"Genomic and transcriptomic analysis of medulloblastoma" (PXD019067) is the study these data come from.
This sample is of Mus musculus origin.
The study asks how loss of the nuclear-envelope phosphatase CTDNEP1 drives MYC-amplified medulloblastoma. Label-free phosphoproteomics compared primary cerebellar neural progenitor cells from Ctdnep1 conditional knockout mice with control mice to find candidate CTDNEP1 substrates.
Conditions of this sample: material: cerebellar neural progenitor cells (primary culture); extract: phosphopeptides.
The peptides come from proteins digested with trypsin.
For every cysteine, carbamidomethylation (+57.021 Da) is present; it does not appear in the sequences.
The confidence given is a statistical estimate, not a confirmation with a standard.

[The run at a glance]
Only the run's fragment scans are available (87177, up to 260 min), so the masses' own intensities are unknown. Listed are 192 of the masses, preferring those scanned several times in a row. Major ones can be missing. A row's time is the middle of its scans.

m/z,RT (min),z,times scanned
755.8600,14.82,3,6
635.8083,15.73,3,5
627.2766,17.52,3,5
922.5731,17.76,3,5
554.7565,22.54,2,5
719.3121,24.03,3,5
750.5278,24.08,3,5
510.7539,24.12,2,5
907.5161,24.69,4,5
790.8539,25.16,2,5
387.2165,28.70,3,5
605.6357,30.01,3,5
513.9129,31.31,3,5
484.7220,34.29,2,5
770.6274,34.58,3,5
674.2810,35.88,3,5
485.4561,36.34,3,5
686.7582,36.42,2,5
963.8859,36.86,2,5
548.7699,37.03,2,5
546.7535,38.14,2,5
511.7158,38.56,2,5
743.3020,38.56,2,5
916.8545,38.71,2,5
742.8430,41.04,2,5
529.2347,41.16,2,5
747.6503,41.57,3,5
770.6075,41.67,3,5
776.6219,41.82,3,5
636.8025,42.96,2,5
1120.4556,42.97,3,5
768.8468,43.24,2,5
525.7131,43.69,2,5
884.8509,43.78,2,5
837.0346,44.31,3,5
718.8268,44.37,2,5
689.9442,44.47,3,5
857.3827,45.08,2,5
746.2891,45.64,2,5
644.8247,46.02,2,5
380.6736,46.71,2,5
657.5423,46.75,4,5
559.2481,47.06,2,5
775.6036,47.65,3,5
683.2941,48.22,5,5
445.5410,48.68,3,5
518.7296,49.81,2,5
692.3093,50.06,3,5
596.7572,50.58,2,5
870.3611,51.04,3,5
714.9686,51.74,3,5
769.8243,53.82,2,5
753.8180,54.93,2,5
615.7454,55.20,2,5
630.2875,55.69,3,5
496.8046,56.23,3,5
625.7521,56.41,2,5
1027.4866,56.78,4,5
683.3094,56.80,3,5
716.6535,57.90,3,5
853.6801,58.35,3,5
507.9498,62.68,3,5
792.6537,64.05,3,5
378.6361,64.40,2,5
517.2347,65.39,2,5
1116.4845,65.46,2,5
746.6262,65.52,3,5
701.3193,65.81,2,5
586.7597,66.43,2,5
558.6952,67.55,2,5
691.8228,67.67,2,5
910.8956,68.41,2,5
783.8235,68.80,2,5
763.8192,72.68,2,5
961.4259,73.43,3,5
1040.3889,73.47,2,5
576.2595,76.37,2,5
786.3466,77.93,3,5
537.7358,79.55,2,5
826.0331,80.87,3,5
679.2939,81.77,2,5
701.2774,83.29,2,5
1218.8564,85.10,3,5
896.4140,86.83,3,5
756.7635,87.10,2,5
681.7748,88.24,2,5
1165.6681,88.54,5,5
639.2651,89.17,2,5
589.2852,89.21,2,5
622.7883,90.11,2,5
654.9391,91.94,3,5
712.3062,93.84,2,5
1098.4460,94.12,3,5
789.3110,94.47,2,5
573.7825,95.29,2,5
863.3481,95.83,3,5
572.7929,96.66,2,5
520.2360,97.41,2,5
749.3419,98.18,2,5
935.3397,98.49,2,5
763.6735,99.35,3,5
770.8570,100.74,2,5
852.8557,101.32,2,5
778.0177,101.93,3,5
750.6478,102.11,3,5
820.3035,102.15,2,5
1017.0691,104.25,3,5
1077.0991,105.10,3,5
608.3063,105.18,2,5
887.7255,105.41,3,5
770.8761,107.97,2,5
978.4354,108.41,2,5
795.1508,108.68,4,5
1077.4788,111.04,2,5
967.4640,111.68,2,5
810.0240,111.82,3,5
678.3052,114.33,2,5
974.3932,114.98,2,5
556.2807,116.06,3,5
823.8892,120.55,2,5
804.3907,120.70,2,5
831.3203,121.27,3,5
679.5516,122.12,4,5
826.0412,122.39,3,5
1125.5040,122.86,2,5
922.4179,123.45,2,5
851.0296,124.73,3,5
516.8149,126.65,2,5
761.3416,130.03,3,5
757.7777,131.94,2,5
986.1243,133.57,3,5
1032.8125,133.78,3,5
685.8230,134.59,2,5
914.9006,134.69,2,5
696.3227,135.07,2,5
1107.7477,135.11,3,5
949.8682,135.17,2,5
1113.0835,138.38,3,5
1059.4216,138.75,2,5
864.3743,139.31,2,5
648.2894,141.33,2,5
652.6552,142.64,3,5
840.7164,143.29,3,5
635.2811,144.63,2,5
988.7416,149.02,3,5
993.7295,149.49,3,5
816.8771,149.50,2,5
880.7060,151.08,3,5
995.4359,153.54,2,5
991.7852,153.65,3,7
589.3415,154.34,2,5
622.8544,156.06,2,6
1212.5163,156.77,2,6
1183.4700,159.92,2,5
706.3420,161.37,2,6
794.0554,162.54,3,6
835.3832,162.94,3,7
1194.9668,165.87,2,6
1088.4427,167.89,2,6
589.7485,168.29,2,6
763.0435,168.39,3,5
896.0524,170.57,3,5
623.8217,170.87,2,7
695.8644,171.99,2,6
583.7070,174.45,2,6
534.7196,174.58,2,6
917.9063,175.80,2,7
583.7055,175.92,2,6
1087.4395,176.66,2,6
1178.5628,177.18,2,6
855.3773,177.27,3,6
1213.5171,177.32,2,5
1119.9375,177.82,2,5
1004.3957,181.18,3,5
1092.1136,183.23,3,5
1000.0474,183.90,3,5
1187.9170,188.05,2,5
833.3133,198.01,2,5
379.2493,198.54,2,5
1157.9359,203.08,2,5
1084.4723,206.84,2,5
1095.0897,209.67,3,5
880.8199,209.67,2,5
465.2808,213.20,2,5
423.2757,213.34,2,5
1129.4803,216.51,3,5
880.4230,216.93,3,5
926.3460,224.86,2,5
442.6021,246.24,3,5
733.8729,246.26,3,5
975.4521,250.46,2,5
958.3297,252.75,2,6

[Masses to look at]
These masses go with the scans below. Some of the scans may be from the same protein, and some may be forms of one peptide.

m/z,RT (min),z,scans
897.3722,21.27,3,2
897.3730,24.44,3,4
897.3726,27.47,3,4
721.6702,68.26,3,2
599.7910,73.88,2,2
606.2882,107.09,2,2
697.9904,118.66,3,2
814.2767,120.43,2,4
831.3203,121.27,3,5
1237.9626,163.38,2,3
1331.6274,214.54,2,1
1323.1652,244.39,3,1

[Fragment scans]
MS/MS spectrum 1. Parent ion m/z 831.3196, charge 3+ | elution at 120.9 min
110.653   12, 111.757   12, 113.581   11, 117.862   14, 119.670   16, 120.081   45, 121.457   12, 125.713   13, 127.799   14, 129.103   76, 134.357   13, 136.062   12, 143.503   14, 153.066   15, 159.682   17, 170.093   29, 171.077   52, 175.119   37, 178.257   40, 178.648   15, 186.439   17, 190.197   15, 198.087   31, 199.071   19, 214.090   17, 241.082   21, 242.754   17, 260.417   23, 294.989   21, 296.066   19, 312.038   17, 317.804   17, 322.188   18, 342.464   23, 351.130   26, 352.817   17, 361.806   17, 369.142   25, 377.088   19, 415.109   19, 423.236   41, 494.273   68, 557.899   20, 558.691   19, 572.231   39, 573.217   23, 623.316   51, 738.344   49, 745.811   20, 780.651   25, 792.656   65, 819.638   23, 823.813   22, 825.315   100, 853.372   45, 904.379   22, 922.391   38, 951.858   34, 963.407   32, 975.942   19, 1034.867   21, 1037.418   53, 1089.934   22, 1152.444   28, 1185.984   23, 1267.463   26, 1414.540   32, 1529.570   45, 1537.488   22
Leading candidate: QSTSADFKDFDDDS(ph)DDEATFR
Confidence: confident, 99%
Peaks accounted for: 120.081: imm(F), 175.119: y_1, 198.087: b_2-18, 199.071: b_2-17, 322.188: y_2, 423.236: y_3, 494.273: y_4, 572.231: b_6-18, 573.217: b_6-17, 623.316: y_5, 738.344: y_6, 825.315: prec-18^3, 853.372: y_7, 922.391: y_8-98, 951.858: y_15^2, 963.407: b_9-17, 1037.418: y_9-98, 1089.934: y_19-98^2, 1152.444: y_10-98, 1267.463: y_11-98, 1414.540: y_12-98, 1529.570: y_13-98

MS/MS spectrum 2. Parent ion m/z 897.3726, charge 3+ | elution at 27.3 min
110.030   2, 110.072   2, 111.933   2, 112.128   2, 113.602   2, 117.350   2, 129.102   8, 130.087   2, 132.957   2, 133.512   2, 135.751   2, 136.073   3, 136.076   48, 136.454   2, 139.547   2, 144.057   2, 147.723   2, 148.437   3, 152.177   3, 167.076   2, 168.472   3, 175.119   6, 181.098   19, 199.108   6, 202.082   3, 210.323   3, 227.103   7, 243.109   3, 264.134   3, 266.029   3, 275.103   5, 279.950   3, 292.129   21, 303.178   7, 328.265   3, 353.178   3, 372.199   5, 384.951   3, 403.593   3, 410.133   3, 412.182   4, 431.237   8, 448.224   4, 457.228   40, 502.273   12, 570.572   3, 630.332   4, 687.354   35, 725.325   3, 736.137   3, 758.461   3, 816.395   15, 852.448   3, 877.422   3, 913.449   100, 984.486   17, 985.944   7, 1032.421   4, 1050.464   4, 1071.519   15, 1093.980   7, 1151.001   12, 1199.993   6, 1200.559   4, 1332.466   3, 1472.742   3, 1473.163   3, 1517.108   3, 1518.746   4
Leading candidate: YQNSESGEKNEGS(ph)ESAPEGQAQQR
Confidence: tentative, 50%
Close rivals: YQNSES(ph)GEKNEGSESAPEGQAQQR (tentative, 50%)
The doubt is over which residue is modified.
Fragments explained for the first candidate: 136.076: imm(Y), 175.119: y_1, 199.108: internal-PE-28, 202.082: internal-NS, 227.103: internal-PE, 243.109: internal-QN, 264.134: a_2, 275.103: b_2-17, 292.129: b_2, 303.178: y_2, 412.182: internal-PEGQ, 431.237: y_3, 448.224: y_8-18^2, 457.228: y_8^2, 502.273: y_4, 630.332: y_5, 687.354: y_6, 816.395: y_7, 913.449: y_8, 984.486: y_9, 985.944: y_19-98^2, 1050.464: y_20-98^2, 1071.519: y_10, 1093.980: y_21-98^2, 1151.001: y_22-98^2, 1199.993: y_22^2, 1200.559: y_11

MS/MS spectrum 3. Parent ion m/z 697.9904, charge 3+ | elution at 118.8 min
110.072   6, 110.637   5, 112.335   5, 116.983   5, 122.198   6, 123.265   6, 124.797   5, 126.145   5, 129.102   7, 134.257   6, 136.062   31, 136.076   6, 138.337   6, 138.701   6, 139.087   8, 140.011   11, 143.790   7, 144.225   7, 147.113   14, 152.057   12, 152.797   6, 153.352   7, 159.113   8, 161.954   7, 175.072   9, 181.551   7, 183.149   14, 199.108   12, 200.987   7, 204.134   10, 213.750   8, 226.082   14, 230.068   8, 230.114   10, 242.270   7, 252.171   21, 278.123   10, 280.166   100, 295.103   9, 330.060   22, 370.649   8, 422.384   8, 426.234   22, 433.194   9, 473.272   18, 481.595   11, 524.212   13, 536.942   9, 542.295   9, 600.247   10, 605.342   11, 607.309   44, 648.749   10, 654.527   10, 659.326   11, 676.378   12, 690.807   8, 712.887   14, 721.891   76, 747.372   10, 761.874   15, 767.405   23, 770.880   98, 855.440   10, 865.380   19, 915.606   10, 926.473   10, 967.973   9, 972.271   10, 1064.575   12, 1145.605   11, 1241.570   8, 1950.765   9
Leading candidate: SSS(ph)PLPTVQLHPQS(ph)PTAGK
Confidence: fairly confident, 85%
Close rivals: anything else (doubtful, 15%)
Peaks accounted for: 110.072: imm(H), 129.102: y_1-18, 147.113: y_1, 175.072: b_2, 204.134: y_2, 230.114: internal-TAG, 426.234: internal-PTVQ, 433.194: y_8^2, 473.272: y_5, 542.295: y_6-98, 676.378: internal-PTVQLH, 721.891: y_14-98^2, 761.874: y_14-18^2, 767.405: y_8-98, 770.880: y_14^2, 865.380: y_8, 1145.605: y_11-98

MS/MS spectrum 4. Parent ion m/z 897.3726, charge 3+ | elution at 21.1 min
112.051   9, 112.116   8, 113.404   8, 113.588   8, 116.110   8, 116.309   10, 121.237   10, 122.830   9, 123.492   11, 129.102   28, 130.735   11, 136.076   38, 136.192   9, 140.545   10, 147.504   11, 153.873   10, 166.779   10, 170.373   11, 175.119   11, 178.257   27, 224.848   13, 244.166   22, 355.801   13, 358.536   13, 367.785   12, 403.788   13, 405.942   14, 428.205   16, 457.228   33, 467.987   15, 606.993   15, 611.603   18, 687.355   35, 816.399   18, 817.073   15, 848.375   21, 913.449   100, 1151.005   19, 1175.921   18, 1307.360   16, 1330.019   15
Leading candidate: YQNSESGEKNEGS(ph)ESAPEGQAQQR
Confidence: doubtful, 20%
Close rivals: YQNSESGEKNEGSES(ph)APEGQAQQR (doubtful, 20%); YQNS(ph)ESGEKNEGSESAPEGQAQQR (doubtful, 15%); YQNSES(ph)GEKNEGSESAPEGQAQQR (doubtful, 10%); anything else (doubtful, 35%)
The doubt is over which residue is modified.
Fragments explained for the first candidate: 136.076: imm(Y), 175.119: y_1, 457.228: y_8^2, 687.355: y_6, 816.399: y_7, 913.449: y_8, 1151.005: y_22-98^2

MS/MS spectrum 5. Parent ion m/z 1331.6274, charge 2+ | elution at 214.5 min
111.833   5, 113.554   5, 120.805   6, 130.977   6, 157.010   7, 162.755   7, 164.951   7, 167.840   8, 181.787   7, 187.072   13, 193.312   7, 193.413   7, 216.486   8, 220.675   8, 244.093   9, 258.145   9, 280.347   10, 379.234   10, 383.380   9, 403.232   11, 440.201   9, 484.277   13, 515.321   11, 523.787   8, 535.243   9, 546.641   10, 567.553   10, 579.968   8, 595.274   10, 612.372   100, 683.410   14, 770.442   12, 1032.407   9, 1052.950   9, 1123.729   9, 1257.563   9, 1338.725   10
Leading candidate: ELGEGEETELAS(ph)PEDLLSAPPALSK
Confidence: tentative, 55%
Close rivals: anything else (tentative, 45%)
Peaks accounted for: 244.093: internal-GEG, 379.234: internal-PPAL, 515.321: y_5, 612.372: y_6, 683.410: y_7, 770.442: y_8

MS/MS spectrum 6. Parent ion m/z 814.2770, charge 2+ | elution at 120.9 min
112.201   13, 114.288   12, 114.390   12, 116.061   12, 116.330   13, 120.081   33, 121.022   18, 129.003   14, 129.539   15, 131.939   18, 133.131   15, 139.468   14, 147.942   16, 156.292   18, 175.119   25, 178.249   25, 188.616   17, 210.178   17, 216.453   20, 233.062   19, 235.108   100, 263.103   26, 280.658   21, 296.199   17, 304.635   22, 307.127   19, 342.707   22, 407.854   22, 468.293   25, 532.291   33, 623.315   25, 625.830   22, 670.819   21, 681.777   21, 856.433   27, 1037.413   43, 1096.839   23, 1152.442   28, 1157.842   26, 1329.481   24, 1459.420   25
Leading candidate: DFDDDS(ph)DDEATFR
Confidence: fairly confident, 90%
Peaks accounted for: 120.081: imm(F), 175.119: y_1, 235.108: a_2, 263.103: b_2, 623.315: y_5, 1037.413: y_9-98, 1152.442: y_10-98

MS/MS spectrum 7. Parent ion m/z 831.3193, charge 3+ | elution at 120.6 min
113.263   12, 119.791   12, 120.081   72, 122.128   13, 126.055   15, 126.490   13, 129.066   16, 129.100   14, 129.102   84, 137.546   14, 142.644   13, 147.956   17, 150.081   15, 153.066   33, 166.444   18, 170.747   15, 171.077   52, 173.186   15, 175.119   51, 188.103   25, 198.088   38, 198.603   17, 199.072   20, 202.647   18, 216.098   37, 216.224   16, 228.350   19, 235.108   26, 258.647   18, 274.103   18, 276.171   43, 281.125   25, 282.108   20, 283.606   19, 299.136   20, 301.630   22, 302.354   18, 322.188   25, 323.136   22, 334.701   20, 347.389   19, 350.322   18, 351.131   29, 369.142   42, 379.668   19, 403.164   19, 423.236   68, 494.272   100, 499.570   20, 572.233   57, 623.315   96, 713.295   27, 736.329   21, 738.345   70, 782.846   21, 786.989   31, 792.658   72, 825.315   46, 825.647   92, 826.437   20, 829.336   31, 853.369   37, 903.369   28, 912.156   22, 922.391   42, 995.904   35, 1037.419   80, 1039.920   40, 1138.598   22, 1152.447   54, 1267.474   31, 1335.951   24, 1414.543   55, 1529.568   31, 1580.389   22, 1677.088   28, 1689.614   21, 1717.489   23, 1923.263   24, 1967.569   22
The same precursor as scan 1 and at about the same time. Recurring here: that scan's y_1, y_2, y_3, y_4, y_5, y_6 and y_7.
Leading candidate: QSTSADFKDFDDDS(ph)DDEATFR
Confidence: confident, 99%
Peaks accounted for: 120.081: imm(F), 175.119: y_1, 188.103: a_2, 198.088: b_2-18, 199.072: b_2-17, 216.098: b_2, 274.103: internal-SAD, 276.171: internal-FK, 299.136: b_3-18, 322.188: y_2, 423.236: y_3, 494.272: y_4, 572.233: b_6-18, 623.315: y_5, 738.345: y_6, 825.315: prec-18^3, 825.647: prec-17^3, 829.336: y_14-98^2, 853.369: y_7, 922.391: y_8-98, 995.904: y_17-98^2, 1037.419: y_9-98, 1152.447: y_10-98, 1267.474: y_11-98, 1414.543: y_12-98, 1529.568: y_13-98

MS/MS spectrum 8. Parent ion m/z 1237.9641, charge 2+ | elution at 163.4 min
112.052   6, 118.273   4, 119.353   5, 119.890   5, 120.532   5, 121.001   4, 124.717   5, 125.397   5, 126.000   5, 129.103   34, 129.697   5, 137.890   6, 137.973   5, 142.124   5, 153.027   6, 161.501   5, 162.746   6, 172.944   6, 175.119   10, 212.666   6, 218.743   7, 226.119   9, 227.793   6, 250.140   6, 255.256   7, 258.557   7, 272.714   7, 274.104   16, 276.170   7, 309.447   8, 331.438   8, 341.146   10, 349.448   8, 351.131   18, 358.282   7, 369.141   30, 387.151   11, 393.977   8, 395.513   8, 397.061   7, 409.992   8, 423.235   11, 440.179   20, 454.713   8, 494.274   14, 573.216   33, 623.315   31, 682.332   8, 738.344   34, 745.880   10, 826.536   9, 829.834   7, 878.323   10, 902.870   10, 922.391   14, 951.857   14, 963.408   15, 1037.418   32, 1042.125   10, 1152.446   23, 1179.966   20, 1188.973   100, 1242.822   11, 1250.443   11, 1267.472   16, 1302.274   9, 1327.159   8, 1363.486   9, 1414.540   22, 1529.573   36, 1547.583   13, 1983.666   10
Compared with scan 7, this peptide measures about 17.02 Da lighter. The peaks in common include that scan's y_1, y_3, y_4, y_5 and y_6.
Leading candidate: (pyro)-QSTSADFKDFDDDS(ph)DDEATFR
Confidence: confident, 99%
Peaks accounted for: 175.119: y_1, 274.104: internal-SAD, 276.170: internal-FK, 369.141: b_4-18, 387.151: b_4, 423.235: y_3, 440.179: b_5-18, 494.274: y_4, 573.216: b_6, 623.315: y_5, 738.344: y_6, 878.323: y_14^2, 902.870: y_15-98^2, 922.391: y_8-98, 951.857: y_15^2, 963.408: b_9, 1037.418: y_9-98, 1152.446: y_10-98, 1188.973: prec-98^2, 1267.472: y_11-98, 1414.540: y_12-98, 1529.573: y_13-98

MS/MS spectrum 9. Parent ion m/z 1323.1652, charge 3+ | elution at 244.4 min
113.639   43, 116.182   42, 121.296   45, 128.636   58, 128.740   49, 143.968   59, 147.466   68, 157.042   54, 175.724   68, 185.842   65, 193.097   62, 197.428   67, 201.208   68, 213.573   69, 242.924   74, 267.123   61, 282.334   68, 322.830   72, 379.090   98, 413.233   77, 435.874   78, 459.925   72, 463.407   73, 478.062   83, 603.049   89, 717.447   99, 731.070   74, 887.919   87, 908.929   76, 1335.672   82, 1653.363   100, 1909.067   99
Leading candidate: not identified

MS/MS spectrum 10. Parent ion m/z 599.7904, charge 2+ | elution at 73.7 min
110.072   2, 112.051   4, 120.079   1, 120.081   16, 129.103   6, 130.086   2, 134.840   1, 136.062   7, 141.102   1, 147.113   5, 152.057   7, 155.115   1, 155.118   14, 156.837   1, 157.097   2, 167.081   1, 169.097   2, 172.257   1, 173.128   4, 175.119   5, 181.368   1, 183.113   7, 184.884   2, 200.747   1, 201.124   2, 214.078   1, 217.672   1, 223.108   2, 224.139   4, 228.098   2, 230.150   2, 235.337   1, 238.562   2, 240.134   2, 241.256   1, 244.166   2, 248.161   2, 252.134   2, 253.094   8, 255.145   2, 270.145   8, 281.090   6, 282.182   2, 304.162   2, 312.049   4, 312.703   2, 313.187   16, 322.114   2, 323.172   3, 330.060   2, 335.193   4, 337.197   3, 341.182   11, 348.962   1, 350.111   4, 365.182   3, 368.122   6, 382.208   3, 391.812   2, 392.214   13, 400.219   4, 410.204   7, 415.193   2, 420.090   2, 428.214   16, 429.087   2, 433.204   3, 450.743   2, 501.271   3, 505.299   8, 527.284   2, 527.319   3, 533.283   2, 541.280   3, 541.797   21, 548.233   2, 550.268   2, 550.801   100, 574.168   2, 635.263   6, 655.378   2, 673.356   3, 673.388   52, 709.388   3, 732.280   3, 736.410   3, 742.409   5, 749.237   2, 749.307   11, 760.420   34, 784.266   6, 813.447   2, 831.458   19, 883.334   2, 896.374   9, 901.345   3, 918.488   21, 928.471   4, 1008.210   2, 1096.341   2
Leading candidate: S(ph)LSASPALGSTK
Confidence: confident, 99%
Peaks accounted for: 129.103: y_1-18, 130.086: y_1-17, 141.102: internal-PA-28, 147.113: y_1, 169.097: internal-PA, 173.128: internal-LS-28, 183.113: b_2-98, 201.124: internal-LS, 230.150: y_2-18, 248.161: y_2, 253.094: a_2, 270.145: b_3-98, 281.090: b_2, 282.182: internal-PAL, 335.193: y_3, 337.197: y_7^2, 341.182: b_4-98, 350.111: b_3-18, 368.122: b_3, 392.214: y_4, 428.214: b_5-98, 450.743: y_10-18^2, 505.299: y_5, 527.284: internal-PALGST, 550.801: prec-98^2, 655.378: y_7-18, 673.388: y_7, 709.388: b_8-98, 742.409: y_8-18, 760.420: y_8, 813.447: y_9-18, 831.458: y_9, 918.488: y_10

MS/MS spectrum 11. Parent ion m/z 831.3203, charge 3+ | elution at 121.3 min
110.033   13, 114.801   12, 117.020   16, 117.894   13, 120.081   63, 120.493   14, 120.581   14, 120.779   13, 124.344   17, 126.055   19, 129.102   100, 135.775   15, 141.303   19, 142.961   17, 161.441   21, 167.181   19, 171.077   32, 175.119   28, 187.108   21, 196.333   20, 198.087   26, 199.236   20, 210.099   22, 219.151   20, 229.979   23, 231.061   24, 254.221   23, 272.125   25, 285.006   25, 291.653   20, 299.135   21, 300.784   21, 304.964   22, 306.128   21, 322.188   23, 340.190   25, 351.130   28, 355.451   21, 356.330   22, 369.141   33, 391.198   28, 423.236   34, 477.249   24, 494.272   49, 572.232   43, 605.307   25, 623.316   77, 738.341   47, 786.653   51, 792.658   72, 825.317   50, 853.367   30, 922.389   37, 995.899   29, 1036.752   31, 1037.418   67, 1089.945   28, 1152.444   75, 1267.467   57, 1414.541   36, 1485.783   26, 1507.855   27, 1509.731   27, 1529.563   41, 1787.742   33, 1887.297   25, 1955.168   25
The same precursor as scan 1 and at about the same time. Recurring here: that scan's y_1, y_2, y_3, y_4, y_5, y_6 and y_7.
Leading candidate: QSTSADFKDFDDDS(ph)DDEATFR
Confidence: confident, 99%
Peaks accounted for: 120.081: imm(F), 175.119: y_1, 198.087: b_2-18, 231.061: internal-DD, 299.135: b_3-18, 322.188: y_2, 391.198: internal-DFK, 423.236: y_3, 477.249: y_4-17, 494.272: y_4, 572.232: b_6-18, 605.307: y_5-18, 623.316: y_5, 738.341: y_6, 825.317: prec-18^3, 853.367: y_7, 922.389: y_8-98, 995.899: y_17-98^2, 1037.418: y_9-98, 1089.945: y_19-98^2, 1152.444: y_10-98, 1267.467: y_11-98, 1414.541: y_12-98, 1529.563: y_13-98

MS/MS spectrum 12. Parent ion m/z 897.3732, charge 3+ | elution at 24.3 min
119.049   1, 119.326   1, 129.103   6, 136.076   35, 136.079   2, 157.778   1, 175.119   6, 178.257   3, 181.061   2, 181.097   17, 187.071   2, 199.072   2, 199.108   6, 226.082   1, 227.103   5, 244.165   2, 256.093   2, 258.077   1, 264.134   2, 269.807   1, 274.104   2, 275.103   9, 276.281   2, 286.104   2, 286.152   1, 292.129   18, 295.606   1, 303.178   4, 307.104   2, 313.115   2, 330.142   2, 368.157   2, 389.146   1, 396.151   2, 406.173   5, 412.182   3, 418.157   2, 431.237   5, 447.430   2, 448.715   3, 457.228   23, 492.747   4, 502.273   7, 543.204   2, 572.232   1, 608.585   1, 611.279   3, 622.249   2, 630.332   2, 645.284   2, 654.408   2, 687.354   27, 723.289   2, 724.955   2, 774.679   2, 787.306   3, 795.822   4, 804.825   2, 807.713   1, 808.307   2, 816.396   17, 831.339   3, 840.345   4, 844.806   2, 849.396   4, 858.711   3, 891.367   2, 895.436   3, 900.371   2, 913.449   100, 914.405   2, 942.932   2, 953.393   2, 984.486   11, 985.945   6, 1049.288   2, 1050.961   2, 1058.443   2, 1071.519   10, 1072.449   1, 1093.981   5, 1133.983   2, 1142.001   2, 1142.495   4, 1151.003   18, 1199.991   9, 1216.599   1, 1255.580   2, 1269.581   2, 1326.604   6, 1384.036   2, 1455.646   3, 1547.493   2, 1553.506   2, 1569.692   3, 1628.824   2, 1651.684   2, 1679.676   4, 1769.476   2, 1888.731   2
Leading candidate: YQNSESGEKNEGS(ph)ESAPEGQAQQR
Confidence: confident, 98%
Peaks accounted for: 136.076: imm(Y), 175.119: y_1, 187.071: internal-GE, 199.108: internal-PE-28, 227.103: internal-PE, 256.093: internal-ESG-18, 264.134: a_2, 274.104: internal-ESG, 275.103: b_2-17, 286.152: y_2-17, 292.129: b_2, 303.178: y_2, 330.142: internal-QNS, 389.146: b_3-17, 406.173: b_3, 412.182: internal-PEGQ, 418.157: internal-NSES, 431.237: y_3, 448.715: y_8-17^2, 457.228: y_8^2, 492.747: y_9^2, 502.273: y_4, 611.279: internal-PEGQAQ, 622.249: b_5, 630.332: y_5, 687.354: y_6, 804.825: b_15-98^2, 816.396: y_7, 840.345: b_16-98^2, 844.806: b_15-18^2, 849.396: y_16-98^2, 891.367: prec-18^3, 895.436: y_8-18, 913.449: y_8, 953.393: b_18-98^2, 984.486: y_9, 985.945: y_19-98^2, 1071.519: y_10, 1093.981: y_21-98^2, 1151.003: y_22-98^2, 1199.991: y_22^2, 1269.581: y_12-98, 1326.604: y_13-98, 1455.646: y_14-98, 1569.692: y_15-98, 1679.676: b_16-98

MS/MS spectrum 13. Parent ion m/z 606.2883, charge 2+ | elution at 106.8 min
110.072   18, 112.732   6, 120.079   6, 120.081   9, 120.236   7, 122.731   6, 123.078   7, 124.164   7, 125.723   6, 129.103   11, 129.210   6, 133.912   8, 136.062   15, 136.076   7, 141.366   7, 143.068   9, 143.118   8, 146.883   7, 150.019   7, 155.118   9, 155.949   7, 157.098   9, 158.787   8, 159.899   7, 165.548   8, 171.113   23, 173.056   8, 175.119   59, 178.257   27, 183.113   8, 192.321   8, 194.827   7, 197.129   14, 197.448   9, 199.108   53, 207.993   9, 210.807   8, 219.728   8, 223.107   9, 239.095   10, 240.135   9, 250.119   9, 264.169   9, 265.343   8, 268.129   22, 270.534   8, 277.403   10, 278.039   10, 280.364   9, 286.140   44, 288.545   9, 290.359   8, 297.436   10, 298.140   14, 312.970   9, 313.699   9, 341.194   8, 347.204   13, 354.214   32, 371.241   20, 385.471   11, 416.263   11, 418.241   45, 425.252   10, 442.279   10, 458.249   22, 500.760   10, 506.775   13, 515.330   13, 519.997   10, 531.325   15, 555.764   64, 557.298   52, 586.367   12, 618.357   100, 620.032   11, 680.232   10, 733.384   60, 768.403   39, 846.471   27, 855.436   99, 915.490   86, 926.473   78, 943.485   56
Leading candidate: TPS(ph)LDSIAATR
Confidence: confident, 99%
Peaks accounted for: 171.113: a_2, 175.119: y_1, 199.108: b_2, 268.129: b_3-98, 347.204: y_3, 418.241: y_4, 458.249: y_9-98^2, 506.775: y_10-98^2, 531.325: y_5, 555.764: y_10^2, 557.298: prec-98^2, 618.357: y_6, 733.384: y_7, 846.471: y_8, 915.490: y_9-98

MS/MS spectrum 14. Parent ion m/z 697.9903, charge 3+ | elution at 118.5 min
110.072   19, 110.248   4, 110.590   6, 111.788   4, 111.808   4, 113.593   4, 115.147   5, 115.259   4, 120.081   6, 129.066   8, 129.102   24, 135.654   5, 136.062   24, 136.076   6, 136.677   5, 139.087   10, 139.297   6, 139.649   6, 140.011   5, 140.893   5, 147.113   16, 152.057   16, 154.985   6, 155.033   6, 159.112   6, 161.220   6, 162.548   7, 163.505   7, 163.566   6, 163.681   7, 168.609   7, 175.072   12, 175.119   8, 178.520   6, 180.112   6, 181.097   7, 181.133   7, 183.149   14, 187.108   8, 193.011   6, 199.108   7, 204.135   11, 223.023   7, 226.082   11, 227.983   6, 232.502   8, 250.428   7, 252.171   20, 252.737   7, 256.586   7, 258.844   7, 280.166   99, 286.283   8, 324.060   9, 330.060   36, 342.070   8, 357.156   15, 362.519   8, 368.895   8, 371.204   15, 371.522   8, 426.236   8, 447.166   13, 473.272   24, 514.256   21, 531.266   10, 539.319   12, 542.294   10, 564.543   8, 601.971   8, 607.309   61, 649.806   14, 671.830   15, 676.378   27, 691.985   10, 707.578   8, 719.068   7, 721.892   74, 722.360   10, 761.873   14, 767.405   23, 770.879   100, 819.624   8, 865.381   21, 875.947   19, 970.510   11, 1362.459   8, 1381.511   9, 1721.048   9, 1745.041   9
Same precursor as scan 3 and at about the same time. Shared peaks include scan 3's b_2, y_1, y_2, y_5, y_8 and y_14^2.
Leading candidate: SSS(ph)PLPTVQLHPQS(ph)PTAGK
Confidence: fairly confident, 90%
Peaks accounted for: 110.072: imm(H), 129.102: y_1-18, 147.113: y_1, 175.072: b_2, 187.108: y_2-17, 204.135: y_2, 324.060: b_3-18, 342.070: b_3, 426.236: internal-PTVQ, 473.272: y_5, 539.319: internal-PTVQL, 542.294: y_6-98, 671.830: y_12^2, 676.378: internal-PTVQLH, 691.985: prec-18^3, 721.892: y_14-98^2, 722.360: y_13^2, 761.873: y_14-18^2, 767.405: y_8-98, 770.879: y_14^2, 865.381: y_8, 875.947: y_16^2

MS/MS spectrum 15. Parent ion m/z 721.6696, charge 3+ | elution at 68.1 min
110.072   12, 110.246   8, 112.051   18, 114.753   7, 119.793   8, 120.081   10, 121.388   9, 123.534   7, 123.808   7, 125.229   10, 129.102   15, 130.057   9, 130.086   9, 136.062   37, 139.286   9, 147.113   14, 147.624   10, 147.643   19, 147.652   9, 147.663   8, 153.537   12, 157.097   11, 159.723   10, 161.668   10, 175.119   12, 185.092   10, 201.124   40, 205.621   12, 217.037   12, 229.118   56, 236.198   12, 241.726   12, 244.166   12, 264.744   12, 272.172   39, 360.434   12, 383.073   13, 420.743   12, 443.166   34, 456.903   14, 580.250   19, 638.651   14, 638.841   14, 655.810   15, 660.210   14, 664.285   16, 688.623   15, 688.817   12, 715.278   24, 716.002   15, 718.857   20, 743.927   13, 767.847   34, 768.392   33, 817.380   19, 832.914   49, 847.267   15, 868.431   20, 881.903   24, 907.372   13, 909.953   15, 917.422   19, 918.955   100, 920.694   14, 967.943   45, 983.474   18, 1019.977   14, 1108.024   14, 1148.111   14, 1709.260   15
Leading candidate: VETAEVCSRPQELPQS(ph)PR
Confidence: confident, 99%
Peaks accounted for: 175.119: y_1, 201.124: a_2, 229.118: b_2, 272.172: y_2, 638.841: y_11-98^2, 664.285: y_5, 718.857: y_12-98^2, 767.847: y_12^2, 768.392: y_13-98^2, 817.380: y_13^2, 832.914: y_14-98^2, 868.431: y_15-98^2, 881.903: y_14^2, 917.422: y_15^2, 918.955: y_16-98^2, 967.943: y_16^2, 983.474: y_17-98^2

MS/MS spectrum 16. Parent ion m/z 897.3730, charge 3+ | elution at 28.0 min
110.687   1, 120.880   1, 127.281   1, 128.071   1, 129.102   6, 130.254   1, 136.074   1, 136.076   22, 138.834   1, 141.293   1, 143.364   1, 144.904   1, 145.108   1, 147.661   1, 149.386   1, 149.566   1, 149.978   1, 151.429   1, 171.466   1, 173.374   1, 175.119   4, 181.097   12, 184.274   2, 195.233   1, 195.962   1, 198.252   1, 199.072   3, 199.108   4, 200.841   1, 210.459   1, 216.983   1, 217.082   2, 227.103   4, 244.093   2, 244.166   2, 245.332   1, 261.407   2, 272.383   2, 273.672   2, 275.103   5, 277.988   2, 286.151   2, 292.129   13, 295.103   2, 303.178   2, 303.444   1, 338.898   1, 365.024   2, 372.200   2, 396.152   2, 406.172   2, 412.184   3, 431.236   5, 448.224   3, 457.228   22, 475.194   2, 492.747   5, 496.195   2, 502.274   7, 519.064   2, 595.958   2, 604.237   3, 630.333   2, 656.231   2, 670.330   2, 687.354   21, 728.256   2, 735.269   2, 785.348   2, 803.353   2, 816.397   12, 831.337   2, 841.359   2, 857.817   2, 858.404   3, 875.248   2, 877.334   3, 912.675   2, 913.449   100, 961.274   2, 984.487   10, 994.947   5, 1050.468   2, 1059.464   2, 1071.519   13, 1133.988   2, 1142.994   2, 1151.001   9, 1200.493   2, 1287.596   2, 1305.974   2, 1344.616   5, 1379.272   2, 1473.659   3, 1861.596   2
The same precursor as scan 12, but 4 min later. A modification may sit on another residue here, which would move the fragments between the two sites. The peaks in common include scan 12's y_5, y_6, y_7, y_8, y_8^2, y_9, y_9^2 and y_10.
Leading candidate: YQNS(ph)ESGEKNEGSESAPEGQAQQR
Confidence: fairly confident, 95%
Peaks accounted for: 136.076: imm(Y), 175.119: y_1, 199.072: internal-ES-18, 199.108: internal-PE-28, 217.082: internal-ES, 227.103: internal-PE, 244.093: internal-NE, 275.103: b_2-17, 286.151: y_2-17, 292.129: b_2, 303.178: y_2, 406.172: b_3, 412.184: internal-PEGQ, 431.236: y_3, 448.224: y_8-18^2, 457.228: y_8^2, 475.194: b_4-98, 492.747: y_9^2, 502.274: y_4, 604.237: b_5-98, 630.333: y_5, 670.330: y_6-17, 687.354: y_6, 785.348: y_15-18^2, 816.397: y_7, 858.404: y_16^2, 877.334: b_8-98, 913.449: y_8, 984.487: y_9, 994.947: y_19^2, 1050.468: y_20-18^2, 1059.464: y_20^2, 1071.519: y_10, 1151.001: y_22-98^2, 1287.596: y_12, 1344.616: y_13, 1473.659: y_14

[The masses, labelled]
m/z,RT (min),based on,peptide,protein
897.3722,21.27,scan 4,YQNSESGEKNEGS(ph)ESAPEGQAQQR (only a guess),"Ybx1, if the peptide is right"
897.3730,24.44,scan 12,YQNSESGEKNEGS(ph)ESAPEGQAQQR,Ybx1
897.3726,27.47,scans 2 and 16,YQNS(ph)ESGEKNEGSESAPEGQAQQR,Ybx1
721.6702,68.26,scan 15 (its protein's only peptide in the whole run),VETAEVCSRPQELPQS(ph)PR,Mindy1 (rests on one peptide)
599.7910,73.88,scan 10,S(ph)LSASPALGSTK,Nadk
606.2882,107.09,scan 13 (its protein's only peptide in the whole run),TPS(ph)LDSIAATR,Amotl2 (rests on one peptide)
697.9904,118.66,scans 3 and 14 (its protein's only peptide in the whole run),SSS(ph)PLPTVQLHPQS(ph)PTAGK,Pcdh7 (rests on one peptide)
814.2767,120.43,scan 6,DFDDDS(ph)DDEATFR,Pabpc1l2a
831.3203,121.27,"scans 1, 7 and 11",QSTSADFKDFDDDS(ph)DDEATFR,Pabpc1l2a
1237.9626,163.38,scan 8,(pyro)-QSTSADFKDFDDDS(ph)DDEATFR,Pabpc1l2a
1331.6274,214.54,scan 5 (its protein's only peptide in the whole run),ELGEGEETELAS(ph)PEDLLSAPPALSK (uncertain),"Retreg2, if the peptide is right (rests on one peptide)"
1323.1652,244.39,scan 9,unknown,-

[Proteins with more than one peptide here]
- Scans 1, 6, 7, 8 and 11: 2 peptides of Poly(A) binding protein, cytoplasmic 1-like 2A (Pabpc1l2a, A0ABA7IW68). These scans cover residues 209-229 of its 229 residues.